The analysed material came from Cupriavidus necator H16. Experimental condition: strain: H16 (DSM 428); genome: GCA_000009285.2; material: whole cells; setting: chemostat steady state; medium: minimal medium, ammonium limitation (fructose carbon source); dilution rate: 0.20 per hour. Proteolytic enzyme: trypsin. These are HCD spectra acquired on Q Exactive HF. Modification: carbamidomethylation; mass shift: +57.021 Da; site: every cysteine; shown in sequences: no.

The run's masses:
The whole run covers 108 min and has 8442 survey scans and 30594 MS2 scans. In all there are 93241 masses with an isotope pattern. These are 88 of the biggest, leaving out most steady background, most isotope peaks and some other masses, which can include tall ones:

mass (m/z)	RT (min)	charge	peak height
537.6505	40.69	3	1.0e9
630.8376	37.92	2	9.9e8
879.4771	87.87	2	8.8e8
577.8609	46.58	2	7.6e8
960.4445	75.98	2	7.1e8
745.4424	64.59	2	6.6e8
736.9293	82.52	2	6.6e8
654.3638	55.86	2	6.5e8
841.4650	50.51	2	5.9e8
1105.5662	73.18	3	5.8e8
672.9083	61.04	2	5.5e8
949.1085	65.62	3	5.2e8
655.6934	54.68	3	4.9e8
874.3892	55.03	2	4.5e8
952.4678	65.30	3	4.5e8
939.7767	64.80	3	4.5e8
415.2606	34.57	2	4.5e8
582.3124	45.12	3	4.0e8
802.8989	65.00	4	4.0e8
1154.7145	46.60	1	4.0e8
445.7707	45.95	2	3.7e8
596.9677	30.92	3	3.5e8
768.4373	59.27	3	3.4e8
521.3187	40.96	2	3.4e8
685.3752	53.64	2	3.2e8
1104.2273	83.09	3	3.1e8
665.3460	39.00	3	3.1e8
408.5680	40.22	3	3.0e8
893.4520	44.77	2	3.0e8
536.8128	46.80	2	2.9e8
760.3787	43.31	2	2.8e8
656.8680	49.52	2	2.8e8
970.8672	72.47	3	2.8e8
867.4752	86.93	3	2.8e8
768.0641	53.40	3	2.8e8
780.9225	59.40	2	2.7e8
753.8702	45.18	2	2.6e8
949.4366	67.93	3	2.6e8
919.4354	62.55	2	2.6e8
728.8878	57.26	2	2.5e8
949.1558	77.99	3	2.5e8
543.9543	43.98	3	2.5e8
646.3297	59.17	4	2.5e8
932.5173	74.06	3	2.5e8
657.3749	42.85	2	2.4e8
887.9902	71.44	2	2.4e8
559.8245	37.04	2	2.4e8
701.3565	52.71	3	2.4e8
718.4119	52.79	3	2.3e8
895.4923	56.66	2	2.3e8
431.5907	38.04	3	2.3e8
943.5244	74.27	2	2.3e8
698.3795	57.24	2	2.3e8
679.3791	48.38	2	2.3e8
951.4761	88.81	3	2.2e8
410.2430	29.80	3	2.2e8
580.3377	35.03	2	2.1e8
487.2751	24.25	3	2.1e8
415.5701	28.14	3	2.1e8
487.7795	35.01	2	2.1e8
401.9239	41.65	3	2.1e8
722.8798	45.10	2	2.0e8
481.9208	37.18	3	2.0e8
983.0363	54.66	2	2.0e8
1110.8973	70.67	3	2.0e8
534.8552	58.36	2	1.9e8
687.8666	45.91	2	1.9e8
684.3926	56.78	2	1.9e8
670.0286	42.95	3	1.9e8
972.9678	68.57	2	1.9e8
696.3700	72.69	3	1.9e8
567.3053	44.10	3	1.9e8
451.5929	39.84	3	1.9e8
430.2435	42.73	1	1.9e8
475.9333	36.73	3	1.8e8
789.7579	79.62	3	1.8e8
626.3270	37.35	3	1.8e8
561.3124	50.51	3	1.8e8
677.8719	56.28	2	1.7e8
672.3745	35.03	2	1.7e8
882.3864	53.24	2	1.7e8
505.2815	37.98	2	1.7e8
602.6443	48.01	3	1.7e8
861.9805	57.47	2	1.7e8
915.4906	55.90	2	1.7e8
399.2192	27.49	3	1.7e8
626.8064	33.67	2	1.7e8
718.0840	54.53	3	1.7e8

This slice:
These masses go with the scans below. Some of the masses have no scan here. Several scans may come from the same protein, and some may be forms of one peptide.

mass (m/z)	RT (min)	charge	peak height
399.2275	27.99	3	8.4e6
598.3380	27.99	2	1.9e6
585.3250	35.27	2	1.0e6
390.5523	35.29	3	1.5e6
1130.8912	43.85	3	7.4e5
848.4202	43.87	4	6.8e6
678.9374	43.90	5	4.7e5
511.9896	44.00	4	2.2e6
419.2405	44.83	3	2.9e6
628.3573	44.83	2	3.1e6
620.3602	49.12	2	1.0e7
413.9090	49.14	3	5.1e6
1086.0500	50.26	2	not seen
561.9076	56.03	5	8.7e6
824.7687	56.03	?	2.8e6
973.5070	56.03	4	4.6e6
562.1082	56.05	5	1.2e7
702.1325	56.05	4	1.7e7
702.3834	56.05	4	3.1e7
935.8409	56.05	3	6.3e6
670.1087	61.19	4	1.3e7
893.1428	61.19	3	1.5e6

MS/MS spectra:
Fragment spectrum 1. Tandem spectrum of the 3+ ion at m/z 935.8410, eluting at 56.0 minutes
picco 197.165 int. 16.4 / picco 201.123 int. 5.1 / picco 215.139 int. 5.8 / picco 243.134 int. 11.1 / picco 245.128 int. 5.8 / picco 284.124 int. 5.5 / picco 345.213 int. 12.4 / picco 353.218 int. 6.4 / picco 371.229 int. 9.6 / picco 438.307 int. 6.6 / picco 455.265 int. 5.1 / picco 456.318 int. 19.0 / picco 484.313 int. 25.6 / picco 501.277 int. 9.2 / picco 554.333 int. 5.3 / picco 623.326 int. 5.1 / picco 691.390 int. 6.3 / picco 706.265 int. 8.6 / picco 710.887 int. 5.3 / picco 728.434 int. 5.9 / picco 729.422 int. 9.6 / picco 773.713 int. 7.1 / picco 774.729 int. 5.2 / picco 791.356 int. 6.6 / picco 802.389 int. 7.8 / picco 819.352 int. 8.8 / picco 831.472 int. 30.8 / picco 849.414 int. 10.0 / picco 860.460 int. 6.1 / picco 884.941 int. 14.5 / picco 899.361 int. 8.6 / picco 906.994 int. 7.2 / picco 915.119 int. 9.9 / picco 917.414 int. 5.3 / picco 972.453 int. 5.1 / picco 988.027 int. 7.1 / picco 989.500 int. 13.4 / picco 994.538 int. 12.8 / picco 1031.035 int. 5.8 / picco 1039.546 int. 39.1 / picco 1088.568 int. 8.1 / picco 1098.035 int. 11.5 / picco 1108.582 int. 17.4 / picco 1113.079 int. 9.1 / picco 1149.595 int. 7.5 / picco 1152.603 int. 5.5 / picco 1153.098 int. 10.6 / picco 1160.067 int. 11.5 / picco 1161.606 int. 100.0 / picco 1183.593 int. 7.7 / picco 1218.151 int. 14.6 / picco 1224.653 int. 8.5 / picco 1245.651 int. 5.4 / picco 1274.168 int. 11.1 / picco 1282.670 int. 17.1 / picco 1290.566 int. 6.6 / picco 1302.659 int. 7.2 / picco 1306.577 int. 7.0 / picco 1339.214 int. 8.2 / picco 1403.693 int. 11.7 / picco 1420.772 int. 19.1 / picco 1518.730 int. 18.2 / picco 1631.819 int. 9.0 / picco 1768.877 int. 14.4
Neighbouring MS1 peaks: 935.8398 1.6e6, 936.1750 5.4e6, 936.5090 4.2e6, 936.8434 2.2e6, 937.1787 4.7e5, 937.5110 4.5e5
Sequence: KIELPFPLVHIDTGHNYPEVIAFR - 99%
From: Sulfate adenylyltransferase subunit 2 (cysD, Q0K7E9)
Marked peaks: 1161.606: y20(2+), 1039.546: y18(2+), 831.472: y7, 484.313: b4, 456.318: a4, 1518.730: y13, 1108.582: y9, 1282.670: y22(2+), 1218.151: y21(2+), 884.941: y15(2+), 1768.877: y15, 994.538: y8, 243.134: internal-IE, 1274.168: y22-NH3(2+), 1153.098: y20-NH3(2+), 371.229: b3, 1113.079: y19(2+), 1631.819: y14, 1339.214: y23(2+), 1302.659: y11, 988.027: b17(2+), 353.218: b3-H2O, 691.390: internal-PFPLVH, 728.434: b6, 215.139: internal-IE-CO, 1031.035: y18-NH3(2+), 245.128: internal-PF, 1152.603: y20-H2O(2+), 554.333: internal-PFPLV, 623.326: y10(2+), 455.265: internal-LPFP

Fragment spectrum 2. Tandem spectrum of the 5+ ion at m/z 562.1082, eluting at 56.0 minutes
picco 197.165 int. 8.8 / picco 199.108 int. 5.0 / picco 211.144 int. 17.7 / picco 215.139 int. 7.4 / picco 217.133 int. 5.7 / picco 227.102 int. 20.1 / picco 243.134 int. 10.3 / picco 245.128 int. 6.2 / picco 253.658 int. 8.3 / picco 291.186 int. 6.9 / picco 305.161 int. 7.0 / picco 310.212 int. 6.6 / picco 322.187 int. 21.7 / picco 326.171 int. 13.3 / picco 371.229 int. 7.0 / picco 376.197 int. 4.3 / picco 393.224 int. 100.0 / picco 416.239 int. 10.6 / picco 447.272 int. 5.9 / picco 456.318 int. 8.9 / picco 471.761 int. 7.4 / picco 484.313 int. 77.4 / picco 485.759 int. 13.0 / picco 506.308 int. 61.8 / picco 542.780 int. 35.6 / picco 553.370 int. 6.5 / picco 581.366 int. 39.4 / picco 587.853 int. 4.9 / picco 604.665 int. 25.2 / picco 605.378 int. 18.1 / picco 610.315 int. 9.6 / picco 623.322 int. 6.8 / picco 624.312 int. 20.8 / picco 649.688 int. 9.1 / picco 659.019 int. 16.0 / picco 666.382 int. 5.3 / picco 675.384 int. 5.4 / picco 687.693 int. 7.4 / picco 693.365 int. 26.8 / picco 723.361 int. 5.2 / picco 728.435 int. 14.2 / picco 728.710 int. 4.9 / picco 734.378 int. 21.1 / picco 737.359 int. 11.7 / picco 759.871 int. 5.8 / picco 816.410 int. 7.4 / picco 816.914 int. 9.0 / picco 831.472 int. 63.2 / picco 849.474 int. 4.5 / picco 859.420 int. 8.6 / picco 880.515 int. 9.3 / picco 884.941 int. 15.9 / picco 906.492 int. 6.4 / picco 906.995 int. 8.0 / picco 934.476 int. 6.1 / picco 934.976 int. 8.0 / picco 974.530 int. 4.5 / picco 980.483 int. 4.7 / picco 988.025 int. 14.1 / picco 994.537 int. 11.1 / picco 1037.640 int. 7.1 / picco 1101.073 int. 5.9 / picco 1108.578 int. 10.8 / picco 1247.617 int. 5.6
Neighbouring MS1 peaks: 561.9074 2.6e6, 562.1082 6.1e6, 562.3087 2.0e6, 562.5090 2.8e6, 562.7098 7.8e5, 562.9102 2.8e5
Sequence: KIELPFPLVHIDTGHNYPEVIAFR selected as M+1 - 99%
From: Sulfate adenylyltransferase subunit 2 (cysD, Q0K7E9)
Marked peaks: 393.224: y3, 484.313: b4, 831.472: y7, 506.308: y4, 581.366: b5, 693.365: y18(3+), 604.665: b16(3+), 322.187: y2, 734.378: b19(3+), 227.102: internal-PE, 605.378: y5, 211.144: internal-LP, 659.019: b17(3+), 884.941: y15(2+), 728.435: b6, 988.025: b17(2+), 326.171: internal-PEV, 994.537: y8, 1108.578: y9, 416.239: y7(2+), 243.134: internal-IE, 816.914: y14(2+) iso1, 456.318: a4, 253.658: y4(2+), 934.976: y16(2+) iso1, 906.995: b16(2+) iso1, 215.139: internal-IE-CO, 816.410: y14(2+), 1037.640: b9, 305.161: y2-NH3, 371.229: b3, 291.186: b5(2+), 623.322: y10(2+), 310.212: internal-PLV, 553.370: a5, 906.492: b16(2+), 245.128: internal-PF, 934.476: y16(2+), 1101.073: b19(2+), 447.272: internal-PLVH, 759.871: y13(2+), 217.133: internal-PF-CO, 675.384: internal-PLVHID, 199.108: internal-PE-CO, 587.853: b10(2+), 849.474: b15(2+), 376.197: y3-NH3

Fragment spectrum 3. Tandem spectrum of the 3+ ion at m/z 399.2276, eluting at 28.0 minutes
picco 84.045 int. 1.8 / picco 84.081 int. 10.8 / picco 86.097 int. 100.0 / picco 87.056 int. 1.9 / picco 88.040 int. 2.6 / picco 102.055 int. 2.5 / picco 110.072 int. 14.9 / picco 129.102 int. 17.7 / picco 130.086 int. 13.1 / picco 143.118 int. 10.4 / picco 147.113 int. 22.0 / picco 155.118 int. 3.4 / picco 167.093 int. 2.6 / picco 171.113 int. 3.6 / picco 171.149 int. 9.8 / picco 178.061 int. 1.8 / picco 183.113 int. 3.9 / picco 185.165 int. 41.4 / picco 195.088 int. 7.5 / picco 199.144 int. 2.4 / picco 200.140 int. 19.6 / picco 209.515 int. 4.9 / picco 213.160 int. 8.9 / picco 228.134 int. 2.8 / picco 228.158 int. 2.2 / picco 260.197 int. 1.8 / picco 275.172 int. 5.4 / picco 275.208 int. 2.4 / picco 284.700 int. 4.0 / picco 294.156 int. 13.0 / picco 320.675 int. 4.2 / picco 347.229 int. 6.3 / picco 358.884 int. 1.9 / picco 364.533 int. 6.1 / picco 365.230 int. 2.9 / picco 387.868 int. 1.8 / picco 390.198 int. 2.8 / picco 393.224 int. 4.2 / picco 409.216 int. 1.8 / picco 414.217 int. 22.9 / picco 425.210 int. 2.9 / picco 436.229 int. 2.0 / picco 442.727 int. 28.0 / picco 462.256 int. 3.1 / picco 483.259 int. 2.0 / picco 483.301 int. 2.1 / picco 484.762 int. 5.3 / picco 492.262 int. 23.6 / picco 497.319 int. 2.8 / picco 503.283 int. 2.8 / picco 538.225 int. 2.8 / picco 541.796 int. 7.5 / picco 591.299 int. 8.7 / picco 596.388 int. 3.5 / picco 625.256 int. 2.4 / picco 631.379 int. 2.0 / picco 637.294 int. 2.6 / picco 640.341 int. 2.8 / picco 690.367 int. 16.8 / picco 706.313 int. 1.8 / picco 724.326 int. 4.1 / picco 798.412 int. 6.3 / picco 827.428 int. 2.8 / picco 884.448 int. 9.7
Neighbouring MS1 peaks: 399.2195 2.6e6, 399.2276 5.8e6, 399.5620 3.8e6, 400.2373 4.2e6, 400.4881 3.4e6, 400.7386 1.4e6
Sequence: LVVGHVEDSIK - 99%
From: Sulfate adenylyltransferase subunit 2 (cysD, Q0K7E9)
Marked peaks: 86.097: imm L/I, 185.165: a2, 442.727: y8(2+), 492.262: y9(2+), 414.217: y7(2+), 147.113: y1, 129.102: y1-H2O, 690.367: y6, 110.072: imm H, 130.086: y1-NH3, 294.156: internal-VGH, 84.081: imm K-NH3, 171.149: internal-VV-CO, 884.448: y8, 213.160: b2, 591.299: y5, 195.088: internal-GH, 541.796: y10(2+), 347.229: y3, 393.224: precursor-H2O(3+), 462.256: y4, 827.428: y7, 167.093: internal-GH-CO, 88.040: imm D, 102.055: imm E, 199.144: internal-VV, 483.259: y9-H2O(2+), 84.045: imm E-H2O, 260.197: y2
Apparently also in the isolation window: NIGISAHIDAGK, charge 3, m/z 399.22; its peaks: 228.134: b2, 275.172: y3, 390.198: y4, 503.283: y5, 640.341: y6, 798.412: y8

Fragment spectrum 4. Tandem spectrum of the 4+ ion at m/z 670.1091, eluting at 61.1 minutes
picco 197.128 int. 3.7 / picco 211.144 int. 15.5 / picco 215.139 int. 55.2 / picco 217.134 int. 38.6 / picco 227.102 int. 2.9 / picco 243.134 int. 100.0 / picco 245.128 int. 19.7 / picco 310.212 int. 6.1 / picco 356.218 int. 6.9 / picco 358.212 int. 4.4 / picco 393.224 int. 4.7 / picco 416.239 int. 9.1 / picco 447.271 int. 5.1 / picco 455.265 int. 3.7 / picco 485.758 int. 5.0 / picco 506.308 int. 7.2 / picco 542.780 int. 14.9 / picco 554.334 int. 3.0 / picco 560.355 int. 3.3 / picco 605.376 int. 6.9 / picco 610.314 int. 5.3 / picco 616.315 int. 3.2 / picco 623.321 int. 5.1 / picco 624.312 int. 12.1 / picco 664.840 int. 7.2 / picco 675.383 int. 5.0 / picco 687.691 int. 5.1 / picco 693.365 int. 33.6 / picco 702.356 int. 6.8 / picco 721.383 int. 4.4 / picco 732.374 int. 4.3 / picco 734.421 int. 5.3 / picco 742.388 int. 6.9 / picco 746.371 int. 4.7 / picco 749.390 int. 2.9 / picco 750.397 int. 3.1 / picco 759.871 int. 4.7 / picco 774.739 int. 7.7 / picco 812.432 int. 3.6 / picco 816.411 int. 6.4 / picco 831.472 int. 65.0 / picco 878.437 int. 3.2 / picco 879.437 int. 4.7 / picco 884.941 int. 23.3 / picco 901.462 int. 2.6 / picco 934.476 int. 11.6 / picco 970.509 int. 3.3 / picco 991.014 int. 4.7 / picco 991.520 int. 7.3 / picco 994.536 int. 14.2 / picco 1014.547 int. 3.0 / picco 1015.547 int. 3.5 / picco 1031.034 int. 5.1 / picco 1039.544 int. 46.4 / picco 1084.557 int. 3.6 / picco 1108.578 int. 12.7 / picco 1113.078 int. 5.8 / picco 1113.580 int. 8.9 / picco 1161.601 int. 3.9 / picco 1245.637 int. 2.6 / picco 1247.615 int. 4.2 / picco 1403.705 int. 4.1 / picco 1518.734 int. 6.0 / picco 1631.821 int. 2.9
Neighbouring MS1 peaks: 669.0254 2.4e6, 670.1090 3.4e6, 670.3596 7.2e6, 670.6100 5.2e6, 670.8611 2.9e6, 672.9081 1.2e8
Against scan 1, this peptide measures about 128.09 Da lighter. The peaks in common include scan 1's y9, y10(2+), y13, y14, y15(2+), y18(2+), y19(2+) and y20(2+). Moved by the same mass: scan 1's b3 to 243.134 (b2 here), b4 to 356.218 (b3 here).
Sequence: IELPFPLVHIDTGHNYPEVIAFR - 99%
From: Sulfate adenylyltransferase subunit 2 (cysD, Q0K7E9)
Marked peaks: 243.134: b2, 831.472: y7, 215.139: a2, 1039.544: y18(2+), 217.134: internal-PF-CO, 693.365: y18(3+), 884.941: y15(2+), 245.128: internal-PF, 211.144: internal-LP, 994.536: y8, 1108.578: y9, 934.476: y16(2+), 416.239: y7(2+), 1113.580: y19(2+) iso1, 774.739: y20(3+), 991.520: y17(2+) iso1, 506.308: y4, 605.376: y5, 742.388: y19(3+), 356.218: b3, 702.356: y12(2+), 816.411: y14(2+), 310.212: internal-PLV, 1518.734: y13, 1113.078: y19(2+), 734.421: y6, 447.271: internal-PLVH, 1031.034: y18-NH3(2+), 623.321: y10(2+), 675.383: internal-PLVHID, 759.871: y13(2+), 393.224: y3, 991.014: y17(2+), 358.212: internal-LPF, 1403.705: y12, 1161.601: y20(2+), 455.265: internal-LPFP, 812.432: y21(3+), 560.355: internal-PLVHI, 616.315: b16(3+), 554.334: internal-PFPLV, 227.102: internal-PE, 1631.821: y14, 1245.637: y10

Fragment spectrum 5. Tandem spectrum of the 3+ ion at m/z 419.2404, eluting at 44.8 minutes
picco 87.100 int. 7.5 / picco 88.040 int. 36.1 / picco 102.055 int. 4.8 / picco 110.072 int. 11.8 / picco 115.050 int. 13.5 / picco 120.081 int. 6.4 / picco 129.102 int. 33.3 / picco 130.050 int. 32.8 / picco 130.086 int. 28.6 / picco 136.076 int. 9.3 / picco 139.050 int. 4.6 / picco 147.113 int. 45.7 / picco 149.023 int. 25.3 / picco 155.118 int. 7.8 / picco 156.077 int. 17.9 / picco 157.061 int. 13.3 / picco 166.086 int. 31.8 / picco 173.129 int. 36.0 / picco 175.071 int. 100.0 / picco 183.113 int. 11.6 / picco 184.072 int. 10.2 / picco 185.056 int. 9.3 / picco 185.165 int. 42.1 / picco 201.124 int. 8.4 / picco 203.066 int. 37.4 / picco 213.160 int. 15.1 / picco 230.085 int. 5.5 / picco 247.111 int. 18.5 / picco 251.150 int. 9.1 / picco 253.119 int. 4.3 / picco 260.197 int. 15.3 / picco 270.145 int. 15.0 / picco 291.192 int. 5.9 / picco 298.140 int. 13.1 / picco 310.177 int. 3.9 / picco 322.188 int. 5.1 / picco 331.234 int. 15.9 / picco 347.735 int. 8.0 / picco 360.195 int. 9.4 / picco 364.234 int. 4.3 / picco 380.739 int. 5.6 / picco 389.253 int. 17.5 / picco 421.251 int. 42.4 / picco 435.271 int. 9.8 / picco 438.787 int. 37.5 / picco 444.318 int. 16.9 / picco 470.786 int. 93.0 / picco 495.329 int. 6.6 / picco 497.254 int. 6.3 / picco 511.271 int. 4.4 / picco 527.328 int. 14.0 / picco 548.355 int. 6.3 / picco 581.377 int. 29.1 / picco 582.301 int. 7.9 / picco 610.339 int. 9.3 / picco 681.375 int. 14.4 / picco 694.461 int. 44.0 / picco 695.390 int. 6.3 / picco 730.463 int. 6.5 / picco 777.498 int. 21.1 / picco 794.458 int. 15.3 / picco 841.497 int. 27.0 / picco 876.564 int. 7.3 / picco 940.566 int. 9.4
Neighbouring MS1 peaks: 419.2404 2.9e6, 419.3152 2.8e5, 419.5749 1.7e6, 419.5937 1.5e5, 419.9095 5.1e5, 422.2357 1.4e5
Sequence: DSIVM(ox)LHLALK - 99%
From: Sulfate adenylyltransferase subunit 2 (cysD, Q0K7E9)
Marked peaks: 175.071: a2, 470.786: y8(2+), 147.113: y1, 694.461: y6, 421.251: y7(2+), 185.165: internal-IV-CO, 438.787: y8-CH4SO(2+), 203.066: b2, 88.040: a1, 173.129: internal-SI-CO, 129.102: y1-H2O, 581.377: y5, 130.086: y1-NH3, 841.497: y7, 777.498: y7-CH4SO, 247.111: internal-VM(ox), 389.253: y7-CH4SO(2+), 444.318: y4, 331.234: y3, 260.197: y2, 213.160: internal-IV, 527.328: y9(2+), 298.140: b3-H2O, 110.072: imm H, 183.113: internal-SI-H2O, 435.271: internal-LHLA, 940.566: y8, 360.195: internal-IVM(ox), 185.056: b2-H2O, 251.150: internal-LH, 201.124: internal-SI, 347.735: y6(2+), 876.564: y8-CH4SO, 495.329: y9-CH4SO(2+), 497.254: internal-VM(ox)LH, 291.192: y5(2+), 322.188: internal-HLA, 511.271: internal-M(ox)LHL, 364.234: internal-LHL

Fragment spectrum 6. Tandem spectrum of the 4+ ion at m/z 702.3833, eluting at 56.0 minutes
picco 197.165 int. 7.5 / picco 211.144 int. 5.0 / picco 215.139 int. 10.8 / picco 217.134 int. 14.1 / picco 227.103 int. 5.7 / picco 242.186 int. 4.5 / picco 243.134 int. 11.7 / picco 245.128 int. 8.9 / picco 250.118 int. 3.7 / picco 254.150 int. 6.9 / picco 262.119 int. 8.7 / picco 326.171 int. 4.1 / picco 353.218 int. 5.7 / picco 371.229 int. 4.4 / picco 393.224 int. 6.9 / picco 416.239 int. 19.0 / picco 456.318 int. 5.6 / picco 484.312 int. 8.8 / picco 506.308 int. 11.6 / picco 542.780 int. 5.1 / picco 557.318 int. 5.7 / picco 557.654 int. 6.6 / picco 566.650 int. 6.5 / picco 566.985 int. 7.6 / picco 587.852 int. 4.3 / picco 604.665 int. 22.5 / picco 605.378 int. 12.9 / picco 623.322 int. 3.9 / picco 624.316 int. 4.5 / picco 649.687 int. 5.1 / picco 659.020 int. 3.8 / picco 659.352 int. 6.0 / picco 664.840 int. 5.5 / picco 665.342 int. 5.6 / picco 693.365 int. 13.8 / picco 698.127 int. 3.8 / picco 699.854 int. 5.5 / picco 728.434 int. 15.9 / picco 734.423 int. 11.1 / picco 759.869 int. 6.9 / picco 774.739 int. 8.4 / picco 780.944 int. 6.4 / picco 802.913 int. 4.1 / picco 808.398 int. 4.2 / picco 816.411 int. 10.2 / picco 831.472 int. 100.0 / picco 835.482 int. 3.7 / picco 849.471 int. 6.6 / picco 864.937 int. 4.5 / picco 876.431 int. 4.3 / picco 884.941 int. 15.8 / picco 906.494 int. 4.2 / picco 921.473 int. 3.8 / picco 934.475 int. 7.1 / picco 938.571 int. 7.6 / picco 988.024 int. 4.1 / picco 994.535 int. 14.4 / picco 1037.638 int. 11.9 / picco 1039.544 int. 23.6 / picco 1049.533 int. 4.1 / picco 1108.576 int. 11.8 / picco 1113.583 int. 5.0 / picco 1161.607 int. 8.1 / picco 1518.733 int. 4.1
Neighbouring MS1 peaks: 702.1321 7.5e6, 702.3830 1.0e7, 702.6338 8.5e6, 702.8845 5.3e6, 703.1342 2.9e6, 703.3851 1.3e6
Sequence: KIELPFPLVHIDTGHNYPEVIAFR selected as M+1 - 99%
From: Sulfate adenylyltransferase subunit 2 (cysD, Q0K7E9)
Marked peaks: 831.472: y7, 1039.544: y18(2+), 604.665: b16(3+), 416.239: y7(2+), 728.434: b6, 884.941: y15(2+), 994.535: y8, 217.134: internal-PF-CO, 693.365: y18(3+), 605.378: y5, 1037.638: b9, 1108.576: y9, 243.134: internal-IE, 506.308: y4, 734.423: y6, 215.139: internal-IE-CO, 816.411: y14(2+), 245.128: internal-PF, 484.312: b4, 774.739: y20(3+), 1161.607: y20(2+), 566.985: b15(3+) iso1, 938.571: b8, 934.475: y16(2+), 759.869: y13(2+), 393.224: y3, 849.471: b15(2+), 566.650: b15(3+), 780.944: b14(2+), 659.352: b17(3+) iso1, 353.218: b3-H2O, 227.103: internal-PE, 456.318: a4, 211.144: internal-LP, 242.186: b2, 371.229: b3, 876.431: y15-NH3(2+), 587.852: b10(2+), 906.494: b16(2+), 988.024: b17(2+), 326.171: internal-PEV, 1518.733: y13, 623.322: y10(2+), 659.020: b17(3+)

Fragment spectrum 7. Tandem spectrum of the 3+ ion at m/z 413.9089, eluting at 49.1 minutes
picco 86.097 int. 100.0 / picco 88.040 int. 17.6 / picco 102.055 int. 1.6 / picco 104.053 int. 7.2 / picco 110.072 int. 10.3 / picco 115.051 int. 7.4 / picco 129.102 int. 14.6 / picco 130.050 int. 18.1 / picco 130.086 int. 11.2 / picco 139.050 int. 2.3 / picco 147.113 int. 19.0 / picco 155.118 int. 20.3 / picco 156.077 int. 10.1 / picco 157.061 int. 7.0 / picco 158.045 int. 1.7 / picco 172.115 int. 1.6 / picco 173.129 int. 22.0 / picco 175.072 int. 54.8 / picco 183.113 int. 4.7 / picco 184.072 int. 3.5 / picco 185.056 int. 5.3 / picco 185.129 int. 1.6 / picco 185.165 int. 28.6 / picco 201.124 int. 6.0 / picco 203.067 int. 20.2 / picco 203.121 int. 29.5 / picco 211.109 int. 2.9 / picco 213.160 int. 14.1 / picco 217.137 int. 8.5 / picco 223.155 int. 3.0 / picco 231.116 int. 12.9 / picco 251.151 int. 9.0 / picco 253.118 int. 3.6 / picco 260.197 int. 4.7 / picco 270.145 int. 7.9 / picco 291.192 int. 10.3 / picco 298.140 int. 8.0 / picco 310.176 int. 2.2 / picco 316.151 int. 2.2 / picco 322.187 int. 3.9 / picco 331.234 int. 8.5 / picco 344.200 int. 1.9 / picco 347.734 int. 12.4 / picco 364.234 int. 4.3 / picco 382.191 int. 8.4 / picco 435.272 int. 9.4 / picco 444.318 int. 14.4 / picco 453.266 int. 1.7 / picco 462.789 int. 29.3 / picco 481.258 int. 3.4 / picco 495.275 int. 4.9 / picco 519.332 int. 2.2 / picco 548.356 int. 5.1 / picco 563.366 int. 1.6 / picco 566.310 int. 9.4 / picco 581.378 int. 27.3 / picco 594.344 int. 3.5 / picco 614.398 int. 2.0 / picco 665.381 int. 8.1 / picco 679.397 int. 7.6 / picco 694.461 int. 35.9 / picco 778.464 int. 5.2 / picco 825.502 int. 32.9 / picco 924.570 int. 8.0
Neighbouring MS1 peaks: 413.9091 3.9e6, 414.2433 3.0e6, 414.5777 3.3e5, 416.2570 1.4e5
Against scan 5, this peptide measures about 15.99 Da lighter. The peaks in common include that scan's y1, y2, y3, y4, y5, y5(2+), y6 and y6(2+). Shifted by that mass, divided by the ion's charge: that scan's y7 to 825.502, y8 to 924.570, y8(2+) to 462.789, y9(2+) to 519.332.
Sequence: DSIVMLHLALK - 99%
From: Sulfate adenylyltransferase subunit 2 (cysD, Q0K7E9)
Marked peaks: 86.097: imm L/I, 175.072: a2, 694.461: y6, 825.502: y7, 203.121: internal-VM-CO, 462.789: y8(2+), 185.165: internal-IV-CO, 581.378: y5, 173.129: internal-SI-CO, 203.067: b2, 147.113: y1, 88.040: a1, 129.102: y1-H2O, 444.318: y4, 213.160: internal-IV, 231.116: internal-VM, 347.734: y6(2+), 130.086: y1-NH3, 291.192: y5(2+), 110.072: imm H, 435.272: internal-LHLA, 251.151: internal-LH, 331.234: y3, 382.191: internal-MLH, 298.140: b3-H2O, 924.570: y8, 104.053: imm M, 201.124: internal-SI, 185.056: b2-H2O, 495.275: internal-MLHL, 260.197: y2, 183.113: internal-SI-H2O, 364.234: internal-LHL, 322.187: internal-HLA, 481.258: internal-VMLH, 223.155: internal-LH-CO, 519.332: y9(2+), 316.151: b3, 344.200: internal-IVM, 185.129: internal-LA

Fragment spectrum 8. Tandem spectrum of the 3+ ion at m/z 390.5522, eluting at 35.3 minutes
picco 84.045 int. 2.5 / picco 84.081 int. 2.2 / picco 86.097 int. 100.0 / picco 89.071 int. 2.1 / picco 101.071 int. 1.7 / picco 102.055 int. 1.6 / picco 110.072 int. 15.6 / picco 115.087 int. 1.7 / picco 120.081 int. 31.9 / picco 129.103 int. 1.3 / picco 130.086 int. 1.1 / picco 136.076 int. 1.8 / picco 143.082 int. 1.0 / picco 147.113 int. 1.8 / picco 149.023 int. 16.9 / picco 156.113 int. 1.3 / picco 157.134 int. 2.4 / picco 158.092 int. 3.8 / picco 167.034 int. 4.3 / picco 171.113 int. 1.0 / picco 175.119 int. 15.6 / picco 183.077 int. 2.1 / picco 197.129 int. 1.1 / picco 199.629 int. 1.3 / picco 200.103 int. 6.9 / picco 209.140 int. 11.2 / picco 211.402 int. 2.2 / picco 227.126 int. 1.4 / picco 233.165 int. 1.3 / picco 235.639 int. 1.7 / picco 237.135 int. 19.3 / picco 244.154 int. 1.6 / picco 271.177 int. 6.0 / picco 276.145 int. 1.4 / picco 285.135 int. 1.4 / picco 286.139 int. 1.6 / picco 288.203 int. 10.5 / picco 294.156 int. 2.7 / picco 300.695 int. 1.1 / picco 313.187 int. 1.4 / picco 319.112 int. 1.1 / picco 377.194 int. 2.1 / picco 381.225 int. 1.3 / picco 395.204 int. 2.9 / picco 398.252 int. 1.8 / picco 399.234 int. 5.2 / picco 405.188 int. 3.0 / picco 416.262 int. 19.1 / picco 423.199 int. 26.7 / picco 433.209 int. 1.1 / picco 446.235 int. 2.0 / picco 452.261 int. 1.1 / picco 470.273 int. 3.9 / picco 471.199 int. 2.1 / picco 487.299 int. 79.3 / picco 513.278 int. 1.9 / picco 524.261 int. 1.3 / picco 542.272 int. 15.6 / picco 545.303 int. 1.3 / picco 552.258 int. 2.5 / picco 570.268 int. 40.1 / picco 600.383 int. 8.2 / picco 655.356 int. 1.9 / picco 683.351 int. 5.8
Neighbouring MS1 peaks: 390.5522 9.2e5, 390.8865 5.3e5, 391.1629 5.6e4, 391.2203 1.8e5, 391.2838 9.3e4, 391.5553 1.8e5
Sequence: HVGEFIAQLR - 99%
From: Mg-dependent DNase (H16_A1573, Q0KBB6)
Marked peaks: 86.097: imm L/I, 487.299: y4, 570.268: b5, 120.081: imm F, 423.199: b4, 237.135: b2, 416.262: y3, 110.072: imm H, 175.119: y1, 542.272: a5, 209.140: a2, 288.203: y2, 600.383: y5, 200.103: internal-AQ, 271.177: y2-NH3, 683.351: b6, 399.234: y3-NH3, 470.273: y4-NH3, 158.092: y1-NH3, 405.188: b4-H2O, 395.204: a4, 294.156: b3, 84.045: imm E-H2O, 552.258: b5-H2O, 655.356: a6, 398.252: y3-H2O, 101.071: imm Q, 235.639: y4-NH3(2+), 244.154: y4(2+), 286.139: internal-VGE, 102.055: imm E, 313.187: internal-IAQ, 276.145: b3-H2O, 300.695: y5(2+), 433.209: internal-VGEF

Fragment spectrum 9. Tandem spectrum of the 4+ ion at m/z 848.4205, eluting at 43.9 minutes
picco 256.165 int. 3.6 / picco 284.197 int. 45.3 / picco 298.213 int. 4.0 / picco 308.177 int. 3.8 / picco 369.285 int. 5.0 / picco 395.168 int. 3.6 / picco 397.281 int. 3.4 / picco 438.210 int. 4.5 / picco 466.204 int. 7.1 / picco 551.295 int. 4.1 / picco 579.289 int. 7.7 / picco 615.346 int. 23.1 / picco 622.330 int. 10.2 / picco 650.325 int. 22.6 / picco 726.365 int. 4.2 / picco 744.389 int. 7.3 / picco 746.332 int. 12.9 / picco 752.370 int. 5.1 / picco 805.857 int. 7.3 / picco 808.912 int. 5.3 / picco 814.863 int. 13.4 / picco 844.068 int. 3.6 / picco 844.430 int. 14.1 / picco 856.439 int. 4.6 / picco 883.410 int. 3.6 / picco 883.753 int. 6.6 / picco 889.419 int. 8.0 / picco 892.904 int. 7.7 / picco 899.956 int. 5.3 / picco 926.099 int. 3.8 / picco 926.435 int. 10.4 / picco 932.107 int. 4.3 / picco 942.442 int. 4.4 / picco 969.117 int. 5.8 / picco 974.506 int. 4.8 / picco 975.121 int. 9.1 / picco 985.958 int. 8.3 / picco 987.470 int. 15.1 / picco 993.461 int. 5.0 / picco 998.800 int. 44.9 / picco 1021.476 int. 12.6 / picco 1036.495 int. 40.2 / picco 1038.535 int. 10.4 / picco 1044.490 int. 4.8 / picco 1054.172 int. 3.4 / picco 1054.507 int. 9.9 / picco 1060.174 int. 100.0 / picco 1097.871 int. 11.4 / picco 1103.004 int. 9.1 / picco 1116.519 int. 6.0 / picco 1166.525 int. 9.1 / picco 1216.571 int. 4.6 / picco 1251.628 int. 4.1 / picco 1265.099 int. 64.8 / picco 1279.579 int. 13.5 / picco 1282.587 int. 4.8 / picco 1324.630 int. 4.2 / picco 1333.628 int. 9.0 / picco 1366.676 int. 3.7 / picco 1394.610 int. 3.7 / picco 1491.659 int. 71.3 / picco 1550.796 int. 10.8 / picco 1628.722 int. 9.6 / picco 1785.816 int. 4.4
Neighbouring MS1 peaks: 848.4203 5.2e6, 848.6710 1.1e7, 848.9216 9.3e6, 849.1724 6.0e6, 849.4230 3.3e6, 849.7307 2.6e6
Sequence: VLALAEQHPNLYASVGVHPDYEGGEEPTLER - 99%
From: Mg-dependent DNase (H16_A1573, Q0KBB6)
Marked peaks: 1060.174: y29(3+), 1491.659: y13, 1265.099: y23(2+), 284.197: b3, 998.800: y27(3+), 1036.495: y28(3+), 615.346: y5, 987.470: y9, 1279.579: y11, 814.863: y14(2+), 746.332: y13(2+), 1021.476: y19(2+), 1097.871: y30(3+), 1628.722: y14, 975.121: y26(3+), 1103.004: y20(2+), 1333.628: y24(2+), 985.958: y18(2+), 889.419: y24(3+), 892.904: y16(2+), 805.857: y14-H2O(2+), 744.389: y6, 466.204: internal-AEQH, 1116.519: y10, 369.285: a4, 1216.571: y22(2+), 942.442: y17(2+), 932.107: y25(3+), 1324.630: y24-H2O(2+), 298.213: internal-LAL, 308.177: y5(2+), 1394.610: y12, 395.168: internal-EQH, 256.165: internal-ALA, 397.281: b4

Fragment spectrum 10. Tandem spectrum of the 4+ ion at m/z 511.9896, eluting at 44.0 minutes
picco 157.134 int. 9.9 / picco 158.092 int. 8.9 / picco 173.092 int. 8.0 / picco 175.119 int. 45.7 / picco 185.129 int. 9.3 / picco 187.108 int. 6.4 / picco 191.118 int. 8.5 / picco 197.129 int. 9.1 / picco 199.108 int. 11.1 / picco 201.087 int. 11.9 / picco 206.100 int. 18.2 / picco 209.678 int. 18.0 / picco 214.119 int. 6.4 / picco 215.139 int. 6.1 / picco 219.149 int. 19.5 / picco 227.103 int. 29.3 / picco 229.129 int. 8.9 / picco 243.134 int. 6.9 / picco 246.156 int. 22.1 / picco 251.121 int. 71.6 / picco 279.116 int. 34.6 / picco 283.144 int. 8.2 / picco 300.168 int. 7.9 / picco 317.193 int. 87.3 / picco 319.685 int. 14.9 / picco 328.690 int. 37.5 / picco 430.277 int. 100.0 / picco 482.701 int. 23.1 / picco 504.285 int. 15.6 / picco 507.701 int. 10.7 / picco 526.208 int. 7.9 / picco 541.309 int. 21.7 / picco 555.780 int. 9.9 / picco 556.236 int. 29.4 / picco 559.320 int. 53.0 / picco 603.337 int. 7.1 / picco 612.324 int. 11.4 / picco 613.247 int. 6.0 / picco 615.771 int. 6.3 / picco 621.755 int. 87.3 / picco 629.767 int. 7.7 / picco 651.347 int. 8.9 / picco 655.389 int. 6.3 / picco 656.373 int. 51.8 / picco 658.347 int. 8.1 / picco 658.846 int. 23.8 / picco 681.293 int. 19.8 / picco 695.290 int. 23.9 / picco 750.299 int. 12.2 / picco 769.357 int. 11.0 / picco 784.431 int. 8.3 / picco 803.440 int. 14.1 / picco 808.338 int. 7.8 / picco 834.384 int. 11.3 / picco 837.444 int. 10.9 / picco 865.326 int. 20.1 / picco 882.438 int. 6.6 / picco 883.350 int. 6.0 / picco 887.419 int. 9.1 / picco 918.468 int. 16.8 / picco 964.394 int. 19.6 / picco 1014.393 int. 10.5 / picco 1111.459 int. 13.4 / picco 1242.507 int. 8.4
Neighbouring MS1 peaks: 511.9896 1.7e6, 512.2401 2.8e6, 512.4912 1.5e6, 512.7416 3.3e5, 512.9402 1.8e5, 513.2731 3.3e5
Sequence: MFVDSHCHIDFPELAAR - 99%
From: Mg-dependent DNase (H16_A1573, Q0KBB6)
Marked peaks: 430.277: y4, 621.755: b10(2+), 317.193: y3, 251.121: a2, 559.320: y5, 656.373: y6, 175.119: y1, 328.690: y6(2+), 279.116: b2, 227.103: internal-PE, 695.290: b11(2+), 246.156: y2, 541.309: y5-H2O, 918.468: y8, 319.685: y6-H2O(2+), 803.440: y7, 834.384: y14(2+), 199.108: internal-PE-CO, 507.701: b8(2+), 1014.393: b8, 157.134: internal-LA-CO, 185.129: internal-LA, 158.092: y1-NH3, 229.129: y2-NH3, 1242.507: b10, 300.168: y3-NH3, 526.208: internal-CHID, 808.338: b13(2+), 243.134: internal-EL, 215.139: internal-EL-CO

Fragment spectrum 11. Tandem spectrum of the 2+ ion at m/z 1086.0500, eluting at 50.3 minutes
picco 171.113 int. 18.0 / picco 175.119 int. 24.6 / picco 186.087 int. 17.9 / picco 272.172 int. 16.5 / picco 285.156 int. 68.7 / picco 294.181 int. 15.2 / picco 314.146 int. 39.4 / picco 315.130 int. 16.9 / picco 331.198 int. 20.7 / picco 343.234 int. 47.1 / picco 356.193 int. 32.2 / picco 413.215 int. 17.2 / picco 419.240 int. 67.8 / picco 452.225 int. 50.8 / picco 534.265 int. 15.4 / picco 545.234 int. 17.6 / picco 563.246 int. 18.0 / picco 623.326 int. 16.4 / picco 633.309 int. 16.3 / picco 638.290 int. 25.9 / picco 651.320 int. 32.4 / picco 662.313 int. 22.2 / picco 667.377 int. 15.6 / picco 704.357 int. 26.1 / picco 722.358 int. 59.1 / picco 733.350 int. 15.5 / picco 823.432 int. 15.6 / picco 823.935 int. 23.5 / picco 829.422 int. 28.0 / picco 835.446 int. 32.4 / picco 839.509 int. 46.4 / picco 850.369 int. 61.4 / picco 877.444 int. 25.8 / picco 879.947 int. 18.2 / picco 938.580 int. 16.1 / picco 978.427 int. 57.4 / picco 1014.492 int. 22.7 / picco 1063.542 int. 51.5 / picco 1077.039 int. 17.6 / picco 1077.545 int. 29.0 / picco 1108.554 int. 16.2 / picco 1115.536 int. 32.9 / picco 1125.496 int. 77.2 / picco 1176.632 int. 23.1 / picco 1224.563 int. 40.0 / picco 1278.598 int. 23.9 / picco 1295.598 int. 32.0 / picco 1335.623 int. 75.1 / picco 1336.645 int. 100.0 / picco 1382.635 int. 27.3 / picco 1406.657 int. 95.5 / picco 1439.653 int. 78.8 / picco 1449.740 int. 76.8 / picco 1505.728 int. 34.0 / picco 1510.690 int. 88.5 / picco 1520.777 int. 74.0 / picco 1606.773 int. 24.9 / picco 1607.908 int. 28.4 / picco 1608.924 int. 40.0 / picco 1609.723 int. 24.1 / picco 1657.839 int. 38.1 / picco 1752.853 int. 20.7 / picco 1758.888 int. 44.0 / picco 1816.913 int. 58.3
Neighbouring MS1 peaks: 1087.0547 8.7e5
Sequence: ANQVTHALCISVTLEDFPR - 99%
From: Mg-dependent DNase (H16_A1573, Q0KBB6)
Marked peaks: 1336.645: y11, 1449.740: y12, 1520.777: y13, 419.240: y3, 722.358: b7, 1063.542: y9, 1758.888: y15, 314.146: b3, 1657.839: y14, 835.446: b8, 651.320: b6, 1077.545: precursor-NH3(2+), 829.422: y14(2+), 877.444: y7, 175.119: y1, 1176.632: y10, 1752.853: b16, 879.947: y15(2+), 186.087: b2, 1077.039: precursor-H2O(2+), 413.215: b4, 272.172: y2, 623.326: a6, 633.309: b6-H2O, 1108.554: b10, 534.265: y4
Apparently also in the isolation window: AGADTFVAGSAVFGAPDADGGYR, charge 2, m/z 1086.50; its peaks: 315.130: b4, 452.225: y4, 563.246: b6, 638.290: y6, 662.313: b7, 733.350: b8, 850.369: y8, 978.427: y10, 1125.496: y11, 1224.563: y12, 1295.598: y13, 1382.635: y14, 1439.653: y15, 1510.690: y16

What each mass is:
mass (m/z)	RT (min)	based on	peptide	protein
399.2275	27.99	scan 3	LVVGHVEDSIK	cysD
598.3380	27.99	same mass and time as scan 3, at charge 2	LVVGHVEDSIK	cysD
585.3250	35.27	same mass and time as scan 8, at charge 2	HVGEFIAQLR	Mg-dependent DNase (Q0KBB6)
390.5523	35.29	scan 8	HVGEFIAQLR	Mg-dependent DNase (Q0KBB6)
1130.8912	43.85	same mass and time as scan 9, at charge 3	VLALAEQHPNLYASVGVHPDYEGGEEPTLER	Mg-dependent DNase (Q0KBB6)
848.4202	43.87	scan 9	VLALAEQHPNLYASVGVHPDYEGGEEPTLER	Mg-dependent DNase (Q0KBB6)
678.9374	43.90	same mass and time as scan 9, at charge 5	VLALAEQHPNLYASVGVHPDYEGGEEPTLER	Mg-dependent DNase (Q0KBB6)
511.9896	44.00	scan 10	MFVDSHCHIDFPELAAR	Mg-dependent DNase (Q0KBB6)
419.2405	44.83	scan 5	DSIVM(ox)LHLALK	cysD
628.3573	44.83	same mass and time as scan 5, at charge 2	DSIVM(ox)LHLALK	cysD
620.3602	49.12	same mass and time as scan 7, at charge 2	DSIVMLHLALK	cysD
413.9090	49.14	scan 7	DSIVMLHLALK	cysD
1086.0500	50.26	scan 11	ANQVTHALCISVTLEDFPR	Mg-dependent DNase (Q0KBB6)
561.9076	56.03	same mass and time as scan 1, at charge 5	KIELPFPLVHIDTGHNYPEVIAFR	cysD
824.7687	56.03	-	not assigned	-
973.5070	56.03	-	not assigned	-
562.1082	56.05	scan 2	KIELPFPLVHIDTGHNYPEVIAFR selected as M+1	cysD
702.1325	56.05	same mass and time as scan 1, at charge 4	KIELPFPLVHIDTGHNYPEVIAFR	cysD
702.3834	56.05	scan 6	KIELPFPLVHIDTGHNYPEVIAFR selected as M+1	cysD
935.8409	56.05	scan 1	KIELPFPLVHIDTGHNYPEVIAFR	cysD
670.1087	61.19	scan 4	IELPFPLVHIDTGHNYPEVIAFR	cysD
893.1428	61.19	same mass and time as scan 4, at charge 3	IELPFPLVHIDTGHNYPEVIAFR	cysD

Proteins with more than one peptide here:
- Scans 1, 2, 3, 4, 5, 6 and 7: 4 peptides of Sulfate adenylyltransferase subunit 2 (cysD, Q0K7E9). These scans cover residues 55-65, 73-96 and 107-117 of its 321 residues.
- Scans 8, 9, 10 and 11: 4 peptides of Mg-dependent DNase (H16_A1573, Q0KBB6). These scans cover residues 1-17, 27-76 and 227-236 of its 264 residues.